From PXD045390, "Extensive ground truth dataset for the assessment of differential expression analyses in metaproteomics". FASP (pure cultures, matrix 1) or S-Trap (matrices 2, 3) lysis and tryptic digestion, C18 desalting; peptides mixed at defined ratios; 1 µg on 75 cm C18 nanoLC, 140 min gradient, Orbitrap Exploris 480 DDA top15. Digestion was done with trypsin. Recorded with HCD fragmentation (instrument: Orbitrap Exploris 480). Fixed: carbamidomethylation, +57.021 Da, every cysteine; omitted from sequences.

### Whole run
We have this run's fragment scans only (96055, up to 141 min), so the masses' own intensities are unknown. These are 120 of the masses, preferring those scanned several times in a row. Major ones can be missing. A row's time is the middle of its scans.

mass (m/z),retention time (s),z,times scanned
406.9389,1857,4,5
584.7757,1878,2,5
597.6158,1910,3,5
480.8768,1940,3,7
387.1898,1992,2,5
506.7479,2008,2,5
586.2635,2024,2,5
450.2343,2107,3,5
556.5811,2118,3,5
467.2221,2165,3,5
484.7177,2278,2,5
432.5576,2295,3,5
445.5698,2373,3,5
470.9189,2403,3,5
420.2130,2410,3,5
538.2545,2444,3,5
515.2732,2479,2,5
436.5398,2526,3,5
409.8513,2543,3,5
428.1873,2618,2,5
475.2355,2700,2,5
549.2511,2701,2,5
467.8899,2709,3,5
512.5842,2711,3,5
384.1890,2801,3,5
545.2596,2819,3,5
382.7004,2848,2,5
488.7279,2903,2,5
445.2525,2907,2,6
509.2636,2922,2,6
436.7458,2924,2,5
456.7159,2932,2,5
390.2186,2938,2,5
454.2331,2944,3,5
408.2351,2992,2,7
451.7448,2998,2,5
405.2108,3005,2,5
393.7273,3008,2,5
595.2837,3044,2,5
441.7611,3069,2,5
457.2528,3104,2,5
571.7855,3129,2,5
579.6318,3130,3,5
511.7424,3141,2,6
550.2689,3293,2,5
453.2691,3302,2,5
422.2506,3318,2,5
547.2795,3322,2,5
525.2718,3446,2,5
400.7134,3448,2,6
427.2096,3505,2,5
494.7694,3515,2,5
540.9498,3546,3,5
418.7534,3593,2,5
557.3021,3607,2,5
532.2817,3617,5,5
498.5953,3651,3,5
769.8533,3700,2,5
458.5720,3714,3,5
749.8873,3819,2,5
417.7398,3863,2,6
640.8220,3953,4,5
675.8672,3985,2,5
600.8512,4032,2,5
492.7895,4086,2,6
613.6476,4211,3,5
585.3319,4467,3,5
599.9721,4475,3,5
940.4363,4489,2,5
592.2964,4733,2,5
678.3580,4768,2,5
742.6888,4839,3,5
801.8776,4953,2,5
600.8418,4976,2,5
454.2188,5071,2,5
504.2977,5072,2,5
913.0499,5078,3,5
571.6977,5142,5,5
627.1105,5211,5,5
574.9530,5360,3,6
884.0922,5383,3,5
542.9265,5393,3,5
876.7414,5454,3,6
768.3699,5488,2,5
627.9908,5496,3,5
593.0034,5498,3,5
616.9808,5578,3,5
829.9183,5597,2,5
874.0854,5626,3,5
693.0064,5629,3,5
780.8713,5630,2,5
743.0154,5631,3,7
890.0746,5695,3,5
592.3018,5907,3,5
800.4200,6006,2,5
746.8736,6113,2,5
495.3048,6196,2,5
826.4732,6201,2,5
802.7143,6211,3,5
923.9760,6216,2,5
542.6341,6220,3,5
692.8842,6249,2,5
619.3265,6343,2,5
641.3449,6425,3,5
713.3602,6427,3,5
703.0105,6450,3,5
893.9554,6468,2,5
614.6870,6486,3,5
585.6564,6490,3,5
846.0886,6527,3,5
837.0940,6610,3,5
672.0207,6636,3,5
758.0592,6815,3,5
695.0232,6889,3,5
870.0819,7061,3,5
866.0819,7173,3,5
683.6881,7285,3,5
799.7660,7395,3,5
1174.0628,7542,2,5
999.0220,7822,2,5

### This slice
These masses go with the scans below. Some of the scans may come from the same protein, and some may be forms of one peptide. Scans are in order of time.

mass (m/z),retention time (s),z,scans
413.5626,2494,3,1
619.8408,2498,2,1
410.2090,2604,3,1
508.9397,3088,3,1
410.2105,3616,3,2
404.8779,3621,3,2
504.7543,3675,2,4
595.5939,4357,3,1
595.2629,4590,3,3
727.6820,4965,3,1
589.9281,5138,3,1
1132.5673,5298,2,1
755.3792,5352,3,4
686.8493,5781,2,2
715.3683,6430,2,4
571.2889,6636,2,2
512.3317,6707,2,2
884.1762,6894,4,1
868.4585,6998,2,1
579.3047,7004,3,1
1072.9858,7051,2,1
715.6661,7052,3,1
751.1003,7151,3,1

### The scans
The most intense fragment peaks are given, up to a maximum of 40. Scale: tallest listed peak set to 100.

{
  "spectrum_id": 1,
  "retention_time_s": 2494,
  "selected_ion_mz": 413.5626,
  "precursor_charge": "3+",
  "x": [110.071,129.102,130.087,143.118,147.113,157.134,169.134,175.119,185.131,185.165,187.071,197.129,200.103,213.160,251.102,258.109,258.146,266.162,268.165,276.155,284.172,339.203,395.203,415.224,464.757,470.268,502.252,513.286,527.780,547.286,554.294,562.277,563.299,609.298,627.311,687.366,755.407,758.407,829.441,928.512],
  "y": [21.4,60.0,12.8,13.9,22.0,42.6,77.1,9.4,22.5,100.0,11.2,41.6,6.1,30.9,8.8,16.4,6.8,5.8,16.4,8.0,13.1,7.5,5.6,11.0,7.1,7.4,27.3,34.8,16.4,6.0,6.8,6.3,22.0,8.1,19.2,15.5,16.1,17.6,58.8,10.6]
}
Assignments:
  147.11 y1
  284.17 y2
  627.31 y5
  755.41 y6
  470.27 y8(2+)
  527.78 y9(2+)
  563.30 y10(2+)
  185.13 b2
  129.10 y1-18
  130.09 y1-17
  266.16 y2-18
  395.20 y3-18
  609.30 y5-18
  554.29 y10-18(2+)
  157.13 a2
  258.11 internal ADA
  110.07 H immonium
Top hit: LADALKVDEHK
Est. probability: 0.99
Other possibilities: -
Probably mixed in: IVPVAAGKPEEK [z=3] - b2 213.16, y2 276.16, y4 502.25, y6 687.37, y7 758.41, y8 829.44, y9 928.51

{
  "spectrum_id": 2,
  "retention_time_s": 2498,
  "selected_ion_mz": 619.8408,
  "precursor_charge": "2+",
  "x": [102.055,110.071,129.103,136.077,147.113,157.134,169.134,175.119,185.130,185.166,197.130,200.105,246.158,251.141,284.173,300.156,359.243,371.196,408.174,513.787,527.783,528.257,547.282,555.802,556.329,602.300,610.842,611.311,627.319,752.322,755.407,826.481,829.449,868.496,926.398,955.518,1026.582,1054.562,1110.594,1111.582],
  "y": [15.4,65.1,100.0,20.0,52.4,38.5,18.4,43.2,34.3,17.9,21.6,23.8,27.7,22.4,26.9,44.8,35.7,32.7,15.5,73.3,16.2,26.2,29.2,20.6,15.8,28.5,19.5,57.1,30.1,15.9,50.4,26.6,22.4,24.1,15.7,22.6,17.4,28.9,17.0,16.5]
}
Same neutral mass as scan 1, at another charge and at about the same time. The peaks in common include scan 1's b2, y1, y2, y5, y6 and y9(2+).
Assignments:
  147.11 y1
  284.17 y2
  627.32 y5
  755.41 y6
  868.50 y7
  1054.56 y9
  527.78 y9(2+)
  185.13 b2
  300.16 b3
  371.20 b4
  826.48 b8
  955.52 b9
  129.10 y1-18
  157.13 a2
  610.84 precursor-18(2+)
  102.06 E immonium
  110.07 H immonium
Top hit: LADALKVDEHK
Est. probability: 0.99
Other possibilities: -

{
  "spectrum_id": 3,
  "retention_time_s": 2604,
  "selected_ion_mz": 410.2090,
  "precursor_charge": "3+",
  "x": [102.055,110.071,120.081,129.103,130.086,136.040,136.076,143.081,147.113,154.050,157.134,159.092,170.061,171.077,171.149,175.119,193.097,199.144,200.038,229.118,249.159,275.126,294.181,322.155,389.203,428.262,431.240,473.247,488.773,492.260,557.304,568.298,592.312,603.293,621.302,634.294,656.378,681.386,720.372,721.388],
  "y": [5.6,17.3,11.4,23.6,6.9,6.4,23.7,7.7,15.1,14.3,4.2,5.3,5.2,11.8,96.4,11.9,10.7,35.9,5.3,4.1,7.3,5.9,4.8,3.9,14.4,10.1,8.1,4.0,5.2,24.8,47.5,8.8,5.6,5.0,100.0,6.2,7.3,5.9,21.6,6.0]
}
Assignments:
  147.11 y1
  294.18 y2
  431.24 y3
  568.30 y4
  681.39 y5
  129.10 y1-18
  130.09 y1-17
  488.77 y8-18(2+)
  171.08 b2-64
  102.06 E immonium
  110.07 H immonium
  120.08 F immonium
Top hit: SM(+15.99)EALIHHFK
Est. probability: 0.90
Other possibilities: -

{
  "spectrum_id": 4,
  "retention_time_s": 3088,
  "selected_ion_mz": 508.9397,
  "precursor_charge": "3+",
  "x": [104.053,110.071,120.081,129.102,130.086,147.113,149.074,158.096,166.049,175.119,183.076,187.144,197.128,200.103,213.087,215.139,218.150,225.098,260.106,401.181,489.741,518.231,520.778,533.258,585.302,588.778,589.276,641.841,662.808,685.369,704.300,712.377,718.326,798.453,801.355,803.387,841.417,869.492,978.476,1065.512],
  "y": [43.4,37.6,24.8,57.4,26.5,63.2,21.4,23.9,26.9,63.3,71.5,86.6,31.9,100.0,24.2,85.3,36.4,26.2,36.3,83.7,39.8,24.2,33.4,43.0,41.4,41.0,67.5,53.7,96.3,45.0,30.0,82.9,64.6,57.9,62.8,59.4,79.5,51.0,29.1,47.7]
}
Assignments:
  175.12 y1
  520.78 y9(2+)
  585.30 y10(2+)
  641.84 y11(2+)
  798.45 y7-18
  215.14 a2
  110.07 H immonium
Top hit: EILESHAEEALKR
Est. probability: 0.85
Other possibilities: other (confidence 0.15)
Probably mixed in: AQMQSHEGGYFIR [z=3] - b2 200.10, y6 712.38, y7 841.42, y8 978.48, y9 1065.51

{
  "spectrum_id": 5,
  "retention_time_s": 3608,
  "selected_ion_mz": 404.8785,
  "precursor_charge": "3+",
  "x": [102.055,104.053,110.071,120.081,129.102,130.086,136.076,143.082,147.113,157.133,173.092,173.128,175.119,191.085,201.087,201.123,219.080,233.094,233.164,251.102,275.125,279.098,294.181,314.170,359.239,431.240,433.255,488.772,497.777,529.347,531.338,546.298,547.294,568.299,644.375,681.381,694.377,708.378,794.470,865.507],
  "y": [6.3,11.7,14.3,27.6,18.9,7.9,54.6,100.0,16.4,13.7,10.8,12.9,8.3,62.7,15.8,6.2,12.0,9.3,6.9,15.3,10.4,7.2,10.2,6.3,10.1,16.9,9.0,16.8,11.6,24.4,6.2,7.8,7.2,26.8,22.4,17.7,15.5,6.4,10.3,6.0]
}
Compared with scan 3, this peptide measures about 15.99 Da lighter. Shared peaks include scan 3's y1, y2, y3, y4 and y5.
Assignments:
  147.11 y1
  294.18 y2
  431.24 y3
  568.30 y4
  681.38 y5
  794.47 y6
  865.51 y7
  433.26 y7(2+)
  497.78 y8(2+)
  219.08 b2
  129.10 y1-18
  130.09 y1-17
  488.77 y8-18(2+)
  191.09 a2
  173.09 internal EA-28
  201.09 internal EA
  275.13 internal HH
  314.17 internal EAL
  102.06 E immonium
  104.05 M immonium
  110.07 H immonium
  120.08 F immonium
Top hit: SMEALIHHFK
Est. probability: 0.99
Other possibilities: -

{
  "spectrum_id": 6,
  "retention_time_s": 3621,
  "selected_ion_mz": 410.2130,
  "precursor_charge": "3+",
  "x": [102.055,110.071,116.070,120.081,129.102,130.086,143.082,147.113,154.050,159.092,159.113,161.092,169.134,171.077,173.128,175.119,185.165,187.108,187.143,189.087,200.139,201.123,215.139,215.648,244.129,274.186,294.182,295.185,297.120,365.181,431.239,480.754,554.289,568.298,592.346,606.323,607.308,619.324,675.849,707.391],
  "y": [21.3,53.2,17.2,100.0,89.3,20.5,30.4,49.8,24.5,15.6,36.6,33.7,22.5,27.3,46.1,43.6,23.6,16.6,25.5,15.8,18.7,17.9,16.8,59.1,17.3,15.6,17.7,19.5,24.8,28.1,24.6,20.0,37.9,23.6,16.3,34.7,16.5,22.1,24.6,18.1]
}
Same precursor as scan 3, but 17 min later. Shared peaks include that scan's y1, y2, y3 and y4.
Assignments:
  147.11 y1
  294.18 y2
  431.24 y3
  568.30 y4
  129.10 y1-18
  130.09 y1-17
  171.08 b2-64
  102.06 E immonium
  110.07 H immonium
  120.08 F immonium
Top hit: SM(+15.99)EALIHHFK
Est. probability: 0.90
Other possibilities: -

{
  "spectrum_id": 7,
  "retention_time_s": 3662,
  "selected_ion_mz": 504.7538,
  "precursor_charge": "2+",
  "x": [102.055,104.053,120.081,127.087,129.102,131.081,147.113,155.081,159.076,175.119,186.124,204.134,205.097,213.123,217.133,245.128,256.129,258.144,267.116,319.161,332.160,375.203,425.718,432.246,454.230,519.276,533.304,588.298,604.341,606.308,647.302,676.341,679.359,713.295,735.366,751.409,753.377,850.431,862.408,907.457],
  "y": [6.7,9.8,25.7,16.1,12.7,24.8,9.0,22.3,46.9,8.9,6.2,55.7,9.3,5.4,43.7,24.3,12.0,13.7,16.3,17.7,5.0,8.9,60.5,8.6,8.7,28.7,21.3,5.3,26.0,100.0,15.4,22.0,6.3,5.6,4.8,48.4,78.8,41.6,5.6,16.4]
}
Assignments:
  147.11 y1
  204.13 y2
  319.16 y3
  432.25 y4
  519.28 y5
  606.31 y6
  753.38 y7
  850.43 y8
  425.72 y8(2+)
  907.46 y9
  454.23 y9(2+)
  159.08 b2
  256.13 b3
  129.10 y1-18
  186.12 y2-18
  588.30 y6-18
  735.37 y7-18
  131.08 a2
  127.09 internal GP-28
  155.08 internal GP
  217.13 internal PF-28
  245.13 internal PF
  332.16 internal PFS
  647.30 internal PFSSID
  120.08 F immonium
Top hit: TGPFSSIDGK
Est. probability: 0.99
Other possibilities: -
Probably mixed in: TGVFASVATR [z=2] - y1 175.12, b3 258.14, y5 533.30, y6 604.34, y7 751.41

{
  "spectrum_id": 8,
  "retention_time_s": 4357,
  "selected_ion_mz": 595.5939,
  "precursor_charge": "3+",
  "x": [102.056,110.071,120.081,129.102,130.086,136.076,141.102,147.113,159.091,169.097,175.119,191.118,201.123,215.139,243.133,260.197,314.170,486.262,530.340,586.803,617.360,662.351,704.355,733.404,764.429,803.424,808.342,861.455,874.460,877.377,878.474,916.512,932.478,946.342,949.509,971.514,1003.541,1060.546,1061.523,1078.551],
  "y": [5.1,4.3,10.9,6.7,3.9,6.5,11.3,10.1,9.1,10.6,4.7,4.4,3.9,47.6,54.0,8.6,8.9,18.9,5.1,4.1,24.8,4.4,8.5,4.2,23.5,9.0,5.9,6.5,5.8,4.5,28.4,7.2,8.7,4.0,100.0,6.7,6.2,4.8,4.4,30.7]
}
Assignments: no ion series assigned
Top hit: unknown

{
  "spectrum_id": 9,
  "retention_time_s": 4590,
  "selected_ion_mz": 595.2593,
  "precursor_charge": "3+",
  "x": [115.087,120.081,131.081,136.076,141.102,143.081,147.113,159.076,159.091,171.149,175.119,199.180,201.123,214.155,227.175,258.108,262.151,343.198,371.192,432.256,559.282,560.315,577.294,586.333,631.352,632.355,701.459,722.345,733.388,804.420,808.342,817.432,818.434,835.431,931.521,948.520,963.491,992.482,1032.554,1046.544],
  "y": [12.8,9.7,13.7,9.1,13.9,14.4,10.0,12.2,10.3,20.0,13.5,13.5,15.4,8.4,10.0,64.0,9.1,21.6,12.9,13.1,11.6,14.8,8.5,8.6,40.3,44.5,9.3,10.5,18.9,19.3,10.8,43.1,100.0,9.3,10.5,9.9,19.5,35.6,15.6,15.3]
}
Assignments:
  175.12 y1
  808.34 y13(2+)
  141.10 a2
  120.08 F immonium
  136.08 Y immonium
Top hit: APGYAHLQAM(+15.99)DFMCR
Est. probability: 0.45
Other possibilities: APGYAHLQAMDFM(+15.99)CR (confidence 0.15); other (confidence 0.40)
Localization is not certain.
Probably mixed in: AADIWAQGISR [z=2] - b2 143.08, b3 258.11, y2 262.15, b4 371.19, y4 432.26, y5 560.32, y6 631.35, y7 817.43

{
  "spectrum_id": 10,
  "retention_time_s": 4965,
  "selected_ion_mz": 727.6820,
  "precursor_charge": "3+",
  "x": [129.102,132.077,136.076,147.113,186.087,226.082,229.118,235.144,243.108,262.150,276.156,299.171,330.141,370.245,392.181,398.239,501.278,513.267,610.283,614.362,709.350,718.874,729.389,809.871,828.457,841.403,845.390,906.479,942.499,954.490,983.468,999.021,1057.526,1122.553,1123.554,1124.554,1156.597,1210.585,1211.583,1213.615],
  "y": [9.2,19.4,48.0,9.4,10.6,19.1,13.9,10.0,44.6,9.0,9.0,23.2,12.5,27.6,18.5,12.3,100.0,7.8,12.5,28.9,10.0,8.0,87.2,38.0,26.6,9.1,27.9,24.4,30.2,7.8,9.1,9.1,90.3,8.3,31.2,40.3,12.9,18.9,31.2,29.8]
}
Assignments:
  147.11 y1
  276.16 y2
  809.87 y14(2+)
  845.39 y15(2+)
  229.12 b2
  392.18 b3
  129.10 y1-18
  136.08 Y immonium
Top hit: LDYVAPMNQEHAYAMAVEK via the M+1 peak
Est. probability: 0.45
Other possibilities: LDYVAPMNQEHAFAM(+15.99)AVEK via the M+1 peak (confidence 0.40)
More than one peptide fits the precursor and some of the fragments.

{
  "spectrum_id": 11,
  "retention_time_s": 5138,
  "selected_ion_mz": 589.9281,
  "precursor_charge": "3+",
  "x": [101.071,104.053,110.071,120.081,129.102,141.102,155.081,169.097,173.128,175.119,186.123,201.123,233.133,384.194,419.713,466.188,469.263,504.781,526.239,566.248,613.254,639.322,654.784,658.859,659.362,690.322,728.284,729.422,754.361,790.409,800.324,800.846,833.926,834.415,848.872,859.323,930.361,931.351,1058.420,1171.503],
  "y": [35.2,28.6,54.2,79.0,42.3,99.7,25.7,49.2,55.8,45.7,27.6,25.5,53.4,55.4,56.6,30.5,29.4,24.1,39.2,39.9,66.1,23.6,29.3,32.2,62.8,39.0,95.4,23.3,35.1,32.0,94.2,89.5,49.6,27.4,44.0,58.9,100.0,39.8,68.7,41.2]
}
Assignments:
  175.12 y1
  466.19 y3
  613.25 y4
  728.28 y5
  859.32 y6
  930.36 y7
  1058.42 y8
  1171.50 y9
  654.78 y10(2+)
  848.87 y14(2+)
  566.25 y14(3+)
  169.10 b2
  419.71 b8(2+)
  141.10 a2
  155.08 internal PG
  526.24 internal PGYAH
  639.32 internal PGYAHL
  101.07 Q immonium
  104.05 M immonium
  110.07 H immonium
  120.08 F immonium
Top hit: APGYAHLQAMDFMCR
Est. probability: 0.99
Other possibilities: -

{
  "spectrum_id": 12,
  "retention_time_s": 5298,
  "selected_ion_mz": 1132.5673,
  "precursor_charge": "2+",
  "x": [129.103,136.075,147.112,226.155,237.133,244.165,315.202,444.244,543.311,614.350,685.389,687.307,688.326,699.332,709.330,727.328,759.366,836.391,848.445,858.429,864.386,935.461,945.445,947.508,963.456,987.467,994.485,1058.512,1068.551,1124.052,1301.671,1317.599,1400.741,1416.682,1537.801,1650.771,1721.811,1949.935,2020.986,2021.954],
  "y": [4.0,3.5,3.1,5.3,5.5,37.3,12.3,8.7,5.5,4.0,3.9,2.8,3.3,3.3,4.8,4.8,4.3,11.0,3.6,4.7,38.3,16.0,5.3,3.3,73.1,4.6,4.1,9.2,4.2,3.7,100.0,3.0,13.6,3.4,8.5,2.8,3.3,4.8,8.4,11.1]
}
Assignments:
  147.11 y1
  244.17 y2
  315.20 y3
  444.24 y4
  543.31 y5
  614.35 y6
  685.39 y7
  848.45 y8
  947.51 y9
  1301.67 y13
  1400.74 y14
  1537.80 y15
  994.49 y19(2+)
  727.33 b6
  864.39 b7
  963.46 b8
  1317.60 b12
  1416.68 b13
  1650.77 b15
  1721.81 b16
  1949.94 b18
  129.10 y1-18
  226.16 y2-18
  935.46 y18-17(2+)
  945.45 b8-18
  699.33 a6
  836.39 a7
  1124.05 precursor-17(2+)
  237.13 internal HV
  136.08 Y immonium
Top hit: LYTEGYHVPAGEVYAAVEAPK
Est. probability: 0.99
Other possibilities: -

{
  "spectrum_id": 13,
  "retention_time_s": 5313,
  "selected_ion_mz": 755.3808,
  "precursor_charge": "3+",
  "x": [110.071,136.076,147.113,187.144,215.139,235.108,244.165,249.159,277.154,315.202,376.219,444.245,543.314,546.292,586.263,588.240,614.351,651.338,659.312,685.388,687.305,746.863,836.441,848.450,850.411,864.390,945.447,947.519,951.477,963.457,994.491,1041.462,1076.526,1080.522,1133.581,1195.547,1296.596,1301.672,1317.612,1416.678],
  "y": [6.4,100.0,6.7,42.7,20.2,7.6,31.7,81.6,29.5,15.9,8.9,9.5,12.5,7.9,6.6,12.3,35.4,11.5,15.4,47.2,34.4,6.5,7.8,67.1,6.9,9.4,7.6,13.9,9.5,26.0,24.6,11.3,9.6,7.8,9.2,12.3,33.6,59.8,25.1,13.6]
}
The same neutral mass as scan 12, at another charge and at about the same time. Recurring here: scan 12's y4, y5, y6, y7, y8, y9, y13 and y19(2+).
Assignments:
  147.11 y1
  244.17 y2
  315.20 y3
  444.25 y4
  543.31 y5
  614.35 y6
  685.39 y7
  848.45 y8
  947.52 y9
  1133.58 y11
  1301.67 y13
  651.34 y13(2+)
  994.49 y19(2+)
  277.15 b2
  864.39 b7
  963.46 b8
  1317.61 b12
  659.31 b12(2+)
  1416.68 b13
  945.45 b8-18
  249.16 a2
  235.11 internal YA
  110.07 H immonium
  136.08 Y immonium
Top hit: LYTEGYHVPAGEVYAAVEAPK
Est. probability: 0.99
Other possibilities: -
Probably mixed in: TLTDEDFEALTQK [z=2] - b2 215.14, y3 376.22, y8 951.48, y9 1080.52, y10 1195.55, y11 1296.60

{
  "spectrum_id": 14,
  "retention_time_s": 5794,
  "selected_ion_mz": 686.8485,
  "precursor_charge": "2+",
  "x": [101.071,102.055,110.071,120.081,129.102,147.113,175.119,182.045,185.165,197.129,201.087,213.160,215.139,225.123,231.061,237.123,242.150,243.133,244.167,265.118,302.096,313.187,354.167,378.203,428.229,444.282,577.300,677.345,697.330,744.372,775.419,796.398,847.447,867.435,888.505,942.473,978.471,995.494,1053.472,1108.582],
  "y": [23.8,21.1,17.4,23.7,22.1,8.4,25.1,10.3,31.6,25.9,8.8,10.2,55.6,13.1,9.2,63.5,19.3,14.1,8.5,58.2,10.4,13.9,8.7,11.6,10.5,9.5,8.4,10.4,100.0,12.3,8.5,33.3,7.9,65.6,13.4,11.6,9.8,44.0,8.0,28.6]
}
Assignments:
  175.12 y1
  697.33 y5
  796.40 y6
  867.44 y7
  995.49 y8
  1108.58 y9
  265.12 b2
  378.20 b3
  577.30 b5
  978.47 y8-17
  237.12 a2
  197.13 internal VP
  242.15 internal LQ
  313.19 internal LQA
  101.07 Q immonium
  120.08 F immonium
Top hit: TYLQAVPYFDR
Est. probability: 0.99
Other possibilities: -

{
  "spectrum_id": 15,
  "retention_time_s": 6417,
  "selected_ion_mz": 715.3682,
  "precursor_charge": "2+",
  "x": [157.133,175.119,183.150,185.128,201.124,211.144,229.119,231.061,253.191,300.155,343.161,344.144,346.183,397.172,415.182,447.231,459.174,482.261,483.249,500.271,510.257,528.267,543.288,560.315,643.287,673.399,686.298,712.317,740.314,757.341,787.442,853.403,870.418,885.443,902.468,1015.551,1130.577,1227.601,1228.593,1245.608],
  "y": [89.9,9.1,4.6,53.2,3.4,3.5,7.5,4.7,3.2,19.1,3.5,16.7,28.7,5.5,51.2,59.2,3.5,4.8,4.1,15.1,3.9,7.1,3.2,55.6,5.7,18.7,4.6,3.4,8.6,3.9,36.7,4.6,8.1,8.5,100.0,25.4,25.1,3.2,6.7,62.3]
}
Assignments:
  175.12 y1
  346.18 y3
  447.23 y4
  560.32 y5
  673.40 y6
  787.44 y7
  902.47 y8
  1015.55 y9
  1130.58 y10
  1245.61 y11
  185.13 b2
  300.16 b3
  415.18 b4
  528.27 b5
  643.29 b6
  757.34 b7
  870.42 b8
  543.29 y5-17
  885.44 y8-17
  1227.60 y11-18
  397.17 b4-18
  510.26 b5-18
  740.31 b7-17
  157.13 a2
  500.27 a5
  201.12 internal LD-28
  229.12 internal LD
  231.06 internal DD
  343.16 internal IDN
  344.14 internal LDD
  459.17 internal DDID
Top hit: ALDDIDNLLTGNR
Est. probability: 0.99
Other possibilities: -

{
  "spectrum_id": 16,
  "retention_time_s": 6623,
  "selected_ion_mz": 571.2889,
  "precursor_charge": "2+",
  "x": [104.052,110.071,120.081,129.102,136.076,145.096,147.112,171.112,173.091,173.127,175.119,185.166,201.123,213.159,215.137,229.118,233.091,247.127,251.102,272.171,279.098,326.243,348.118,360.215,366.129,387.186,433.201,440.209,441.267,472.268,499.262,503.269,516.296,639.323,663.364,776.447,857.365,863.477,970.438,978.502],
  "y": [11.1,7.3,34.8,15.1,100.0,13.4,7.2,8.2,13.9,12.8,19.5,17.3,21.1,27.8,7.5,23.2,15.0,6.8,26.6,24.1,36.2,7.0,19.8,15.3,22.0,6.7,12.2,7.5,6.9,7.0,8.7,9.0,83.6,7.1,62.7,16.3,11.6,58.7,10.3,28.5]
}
Assignments:
  175.12 y1
  516.30 y4
  663.36 y5
  776.45 y6
  863.48 y7
  978.50 y8
  279.10 b2
  366.13 b3
  348.12 b3-18
  251.10 a2
  173.13 internal SL-28
  201.12 internal SL
  104.05 M immonium
  120.08 F immonium
  136.08 Y immonium
Top hit: YDSLFPLMR
Est. probability: 0.99
Other possibilities: -

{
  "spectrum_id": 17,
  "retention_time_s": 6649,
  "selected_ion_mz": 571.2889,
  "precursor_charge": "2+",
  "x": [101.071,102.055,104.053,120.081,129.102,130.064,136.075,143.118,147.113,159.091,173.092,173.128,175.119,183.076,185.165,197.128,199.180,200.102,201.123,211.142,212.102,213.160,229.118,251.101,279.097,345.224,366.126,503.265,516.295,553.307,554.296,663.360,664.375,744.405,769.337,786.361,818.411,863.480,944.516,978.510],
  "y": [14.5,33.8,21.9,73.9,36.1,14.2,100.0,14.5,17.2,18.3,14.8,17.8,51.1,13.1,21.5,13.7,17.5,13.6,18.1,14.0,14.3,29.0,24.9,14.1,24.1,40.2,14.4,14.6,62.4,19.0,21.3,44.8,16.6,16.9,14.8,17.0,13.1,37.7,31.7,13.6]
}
Same precursor as scan 16 and at about the same time. Recurring here: scan 16's b2, b3, y1, y4, y5, y7 and y8.
Assignments:
  175.12 y1
  516.30 y4
  663.36 y5
  863.48 y7
  978.51 y8
  279.10 b2
  366.13 b3
  818.41 b7-18
  251.10 a2
  173.13 internal SL-28
  201.12 internal SL
  211.14 internal PL
  104.05 M immonium
  120.08 F immonium
  136.08 Y immonium
Top hit: YDSLFPLMR
Est. probability: 0.99
Other possibilities: -

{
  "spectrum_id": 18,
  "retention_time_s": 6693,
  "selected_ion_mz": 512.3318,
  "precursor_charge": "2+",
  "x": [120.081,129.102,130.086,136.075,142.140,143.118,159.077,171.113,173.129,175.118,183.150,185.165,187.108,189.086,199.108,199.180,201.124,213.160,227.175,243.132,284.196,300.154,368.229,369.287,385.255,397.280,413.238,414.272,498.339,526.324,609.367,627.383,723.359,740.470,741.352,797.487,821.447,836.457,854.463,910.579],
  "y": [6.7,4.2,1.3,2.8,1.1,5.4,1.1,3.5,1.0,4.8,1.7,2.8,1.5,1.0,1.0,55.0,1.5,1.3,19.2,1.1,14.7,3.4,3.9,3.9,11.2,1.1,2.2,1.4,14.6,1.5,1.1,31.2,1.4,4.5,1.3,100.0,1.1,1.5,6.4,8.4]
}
Assignments:
  175.12 y1
  385.26 y3
  498.34 y4
  627.38 y5
  740.47 y6
  797.49 y7
  910.58 y8
  227.18 b2
  284.20 b3
  397.28 b4
  526.32 b5
  368.23 y3-17
  609.37 y5-18
  199.18 a2
  369.29 a4
  143.12 internal LG-28
  171.11 internal LG
  243.13 internal IE
  300.15 internal GIE
  413.24 internal LGIE
Top hit: LLGIEIPIR
Est. probability: 0.99
Other possibilities: -

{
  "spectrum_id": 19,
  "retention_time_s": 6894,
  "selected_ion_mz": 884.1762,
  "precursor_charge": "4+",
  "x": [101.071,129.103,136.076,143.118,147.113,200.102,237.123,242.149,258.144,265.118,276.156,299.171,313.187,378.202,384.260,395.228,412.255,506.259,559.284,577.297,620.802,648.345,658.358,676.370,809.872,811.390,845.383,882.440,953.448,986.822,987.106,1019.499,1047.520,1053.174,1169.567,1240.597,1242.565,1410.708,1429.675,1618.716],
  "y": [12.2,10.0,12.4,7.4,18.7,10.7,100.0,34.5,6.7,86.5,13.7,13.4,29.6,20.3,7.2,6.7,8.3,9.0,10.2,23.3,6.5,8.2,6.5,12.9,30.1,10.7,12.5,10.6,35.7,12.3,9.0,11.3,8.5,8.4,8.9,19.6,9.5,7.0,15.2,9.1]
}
Against scan 14, the neutral mass is about 2160.99 Da heavier. Recurring here: that scan's b2, b3 and b5.
Assignments:
  147.11 y1
  276.16 y2
  882.44 y8
  1019.50 y9
  1618.72 y14
  809.87 y14(2+)
  845.38 y15(2+)
  1429.68 y24(2+)
  953.45 y24(3+)
  265.12 b2
  378.20 b3
  506.26 b4
  577.30 b5
  676.37 b6
  129.10 y1-18
  258.14 y2-18
  559.28 b5-18
  658.36 b6-18
  237.12 a2
  200.10 internal QA
  242.15 internal LQ
  299.17 internal QAV
  313.19 internal LQA
  412.26 internal LQAV
  101.07 Q immonium
  136.08 Y immonium
Top hit: TYLQAVPYFDRLDYVAPMNQEHAFAM(+15.99)AVEK
Est. probability: 0.55
Other possibilities: TYLQAVPYFDRLDYVAPMNQEHAYAMAVEK (confidence 0.35)
More than one peptide fits the precursor and some of the fragments.

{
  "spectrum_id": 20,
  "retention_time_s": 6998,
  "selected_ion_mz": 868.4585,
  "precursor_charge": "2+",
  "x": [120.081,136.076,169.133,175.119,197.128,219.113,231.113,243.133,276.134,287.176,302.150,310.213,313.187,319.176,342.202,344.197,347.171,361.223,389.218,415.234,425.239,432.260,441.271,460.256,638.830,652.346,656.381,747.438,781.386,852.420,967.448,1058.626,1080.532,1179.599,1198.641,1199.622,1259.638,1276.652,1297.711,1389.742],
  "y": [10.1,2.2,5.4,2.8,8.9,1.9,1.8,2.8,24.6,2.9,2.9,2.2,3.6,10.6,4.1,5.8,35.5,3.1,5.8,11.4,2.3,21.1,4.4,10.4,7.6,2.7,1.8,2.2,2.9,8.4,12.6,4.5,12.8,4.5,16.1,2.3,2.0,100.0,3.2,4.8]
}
Assignments:
  175.12 y1
  652.35 y5
  781.39 y6
  852.42 y7
  967.45 y8
  1080.53 y9
  1179.60 y10
  1276.65 y11
  638.83 y11(2+)
  1389.74 y12
  276.13 b3
  347.17 b4
  460.26 b5
  656.38 b7
  1259.64 y11-17
  319.18 a4
  432.26 a5
  169.13 internal PV-28
  197.13 internal PV
  219.11 internal FA
  310.21 internal LPV
  389.22 internal GFAL
  425.24 internal PVID
  120.08 F immonium
  136.08 Y immonium
Top hit: AGFALPVIDAENYTVR
Est. probability: 0.99
Other possibilities: -

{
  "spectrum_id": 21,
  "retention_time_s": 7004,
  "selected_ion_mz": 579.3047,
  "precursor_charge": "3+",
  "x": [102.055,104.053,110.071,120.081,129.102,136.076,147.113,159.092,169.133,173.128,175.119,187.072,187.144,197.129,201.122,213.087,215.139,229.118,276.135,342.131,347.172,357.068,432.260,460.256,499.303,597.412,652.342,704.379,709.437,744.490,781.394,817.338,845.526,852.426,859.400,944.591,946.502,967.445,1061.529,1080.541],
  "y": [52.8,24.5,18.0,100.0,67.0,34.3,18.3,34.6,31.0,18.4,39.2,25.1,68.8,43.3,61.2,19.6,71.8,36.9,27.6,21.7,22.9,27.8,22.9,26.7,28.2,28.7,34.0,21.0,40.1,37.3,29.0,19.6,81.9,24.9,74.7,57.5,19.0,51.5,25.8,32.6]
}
Same neutral mass as scan 20, at another charge and at about the same time. The peaks in common include scan 20's b4, b5, y1, y5, y6, y7, y8 and y9.
Assignments:
  175.12 y1
  652.34 y5
  781.39 y6
  852.43 y7
  967.45 y8
  1080.54 y9
  276.14 b3
  347.17 b4
  460.26 b5
  432.26 a5
  102.06 E immonium
  120.08 F immonium
  136.08 Y immonium
Top hit: AGFALPVIDAENYTVR
Est. probability: 0.99
Other possibilities: -

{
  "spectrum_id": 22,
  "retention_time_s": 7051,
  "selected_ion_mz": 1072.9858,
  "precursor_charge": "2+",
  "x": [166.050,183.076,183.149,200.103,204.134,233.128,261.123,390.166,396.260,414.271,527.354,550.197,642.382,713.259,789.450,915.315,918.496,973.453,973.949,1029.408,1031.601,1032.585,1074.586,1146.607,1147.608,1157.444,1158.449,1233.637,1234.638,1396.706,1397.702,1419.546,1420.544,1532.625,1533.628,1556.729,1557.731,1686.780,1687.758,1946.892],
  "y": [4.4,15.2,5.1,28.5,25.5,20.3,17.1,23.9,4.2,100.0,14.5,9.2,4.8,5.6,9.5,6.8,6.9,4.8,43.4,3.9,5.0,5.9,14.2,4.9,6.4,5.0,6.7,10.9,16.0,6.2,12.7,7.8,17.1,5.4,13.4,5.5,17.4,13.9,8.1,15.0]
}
Assignments:
  204.13 y2
  414.27 y4
  527.35 y5
  642.38 y6
  789.45 y7
  918.50 y8
  1146.61 y10
  1233.64 y11
  1396.71 y12
  1556.73 y13
  973.45 y16(2+)
  200.10 b2
  396.26 y4-18
  183.08 b2-17
  233.13 internal PY-28
  261.12 internal PY
  390.17 internal PYE
  550.20 internal PYEC
  713.26 internal PYECY
  1147.61 y10 13C
  1234.64 y11 13C
Top hit: AQPYECYSDLEFDIPIGK
Est. probability: 0.90
Other possibilities: -

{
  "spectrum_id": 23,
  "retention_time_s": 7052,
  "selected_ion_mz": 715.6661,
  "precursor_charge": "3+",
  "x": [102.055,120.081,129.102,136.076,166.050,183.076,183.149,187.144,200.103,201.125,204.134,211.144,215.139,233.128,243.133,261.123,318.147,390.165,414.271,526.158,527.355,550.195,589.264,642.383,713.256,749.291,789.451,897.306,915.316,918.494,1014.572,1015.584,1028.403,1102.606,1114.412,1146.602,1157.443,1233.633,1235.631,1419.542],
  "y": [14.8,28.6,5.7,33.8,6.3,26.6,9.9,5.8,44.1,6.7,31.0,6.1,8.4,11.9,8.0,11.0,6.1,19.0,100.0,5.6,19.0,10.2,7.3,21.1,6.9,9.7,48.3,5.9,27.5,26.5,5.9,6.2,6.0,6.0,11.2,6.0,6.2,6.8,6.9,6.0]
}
Same neutral mass as scan 22, at another charge and at about the same time. Shared peaks include scan 22's y2, y4, y5, y6, y7, y8, y10 and y11.
Assignments:
  204.13 y2
  414.27 y4
  527.36 y5
  642.38 y6
  789.45 y7
  918.49 y8
  1146.60 y10
  1233.63 y11
  200.10 b2
  589.26 b5
  749.29 b6
  1114.41 b9
  129.10 y1-18
  183.08 b2-17
  183.15 internal IP-28
  211.14 internal IP
  215.14 internal LE-28
  233.13 internal PY-28
  243.13 internal LE
  261.12 internal PY
  390.17 internal PYE
  526.16 internal CYSD
  550.20 internal PYEC
  713.26 internal PYECY
  102.06 E immonium
  120.08 F immonium
  136.08 Y immonium
Top hit: AQPYECYSDLEFDIPIGK
Est. probability: 0.99
Other possibilities: -

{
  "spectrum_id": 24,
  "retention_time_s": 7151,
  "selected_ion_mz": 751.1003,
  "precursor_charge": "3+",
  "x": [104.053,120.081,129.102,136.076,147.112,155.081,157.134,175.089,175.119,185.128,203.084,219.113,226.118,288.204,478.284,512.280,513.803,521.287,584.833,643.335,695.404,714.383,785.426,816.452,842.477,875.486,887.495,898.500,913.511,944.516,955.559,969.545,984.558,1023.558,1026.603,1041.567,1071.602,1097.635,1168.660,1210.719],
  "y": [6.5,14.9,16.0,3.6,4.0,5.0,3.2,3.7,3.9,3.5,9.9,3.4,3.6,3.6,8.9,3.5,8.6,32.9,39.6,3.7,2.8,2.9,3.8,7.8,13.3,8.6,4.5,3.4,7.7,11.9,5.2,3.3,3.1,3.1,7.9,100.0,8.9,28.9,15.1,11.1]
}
Assignments:
  175.12 y1
  288.20 y2
  816.45 y7
  887.50 y8
  944.52 y9
  1041.57 y10
  521.29 y10(2+)
  185.13 b2
  695.40 b7
  842.48 b8
  955.56 b9
  478.28 b9(2+)
  1026.60 b10
  513.80 b10(2+)
  1097.64 b11
  1210.72 b12
  1023.56 y10-18
  512.28 y10-18(2+)
  157.13 a2
  155.08 internal PG
  226.12 internal PGA
  120.08 F immonium
Top hit: ALKPDGLFLAAIPGAGTLQELR
Est. probability: 0.99
Other possibilities: -

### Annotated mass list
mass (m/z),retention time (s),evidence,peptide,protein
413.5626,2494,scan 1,LADALKVDEHK,Methyltransferase type 11 domain-containing protein (Q1MBA4)
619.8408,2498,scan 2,LADALKVDEHK,Methyltransferase type 11 domain-containing protein (Q1MBA4)
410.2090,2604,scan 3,SM(+15.99)EALIHHFK,nuoD
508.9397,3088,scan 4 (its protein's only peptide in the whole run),EILESHAEEALKR,histidine kinase (Q1M3E8) (rests on one peptide)
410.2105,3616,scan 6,SM(+15.99)EALIHHFK,nuoD
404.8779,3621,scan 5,SMEALIHHFK,nuoD
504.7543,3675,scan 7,TGPFSSIDGK,nuoD
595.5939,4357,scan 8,unknown,-
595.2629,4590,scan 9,APGYAHLQAM(+15.99)DFMCR (only a guess),"nuoD, if the peptide is right"
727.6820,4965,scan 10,LDYVAPMNQEHAYAMAVEK via the M+1 peak (only a guess),"nuoD, if the peptide is right"
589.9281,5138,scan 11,APGYAHLQAMDFMCR,nuoD
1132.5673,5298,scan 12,LYTEGYHVPAGEVYAAVEAPK,nuoD
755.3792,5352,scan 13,LYTEGYHVPAGEVYAAVEAPK,nuoD
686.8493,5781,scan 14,TYLQAVPYFDR,nuoD
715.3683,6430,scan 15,ALDDIDNLLTGNR,nuoD
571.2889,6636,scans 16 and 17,YDSLFPLMR,Methyltransferase type 11 domain-containing protein (Q1MBA4)
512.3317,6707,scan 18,LLGIEIPIR,nuoD
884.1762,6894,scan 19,TYLQAVPYFDRLDYVAPMNQEHAFAM(+15.99)AVEK (uncertain),-
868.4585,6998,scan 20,AGFALPVIDAENYTVR,Methyltransferase type 11 domain-containing protein (Q1MBA4)
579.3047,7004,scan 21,AGFALPVIDAENYTVR,Methyltransferase type 11 domain-containing protein (Q1MBA4)
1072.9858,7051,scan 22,AQPYECYSDLEFDIPIGK,nuoD
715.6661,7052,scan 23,AQPYECYSDLEFDIPIGK,nuoD
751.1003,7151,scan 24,ALKPDGLFLAAIPGAGTLQELR,Methyltransferase type 11 domain-containing protein (Q1MBA4)

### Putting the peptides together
- Scans 1, 2, 16, 17, 20, 21 and 24: 4 peptides of Methyltransferase type 11 domain-containing protein (RL4291, Q1MBA4, Rhizobium johnstonii). These scans cover residues 129-150, 184-208 and 281-291 of its 294 residues.
- Scans 3, 5, 6, 7, 11, 12, 13, 14, 15, 18, 22 and 23: 8 peptides of NADH-quinone oxidoreductase subunit D (nuoD, Q1MIL2, Rhizobium johnstonii). These scans cover residues 57-67, 87-95, 183-195, 234-251, 286-295, 307-337 and 359-373 of its 396 residues. Scans 9 and 10 may belong here too.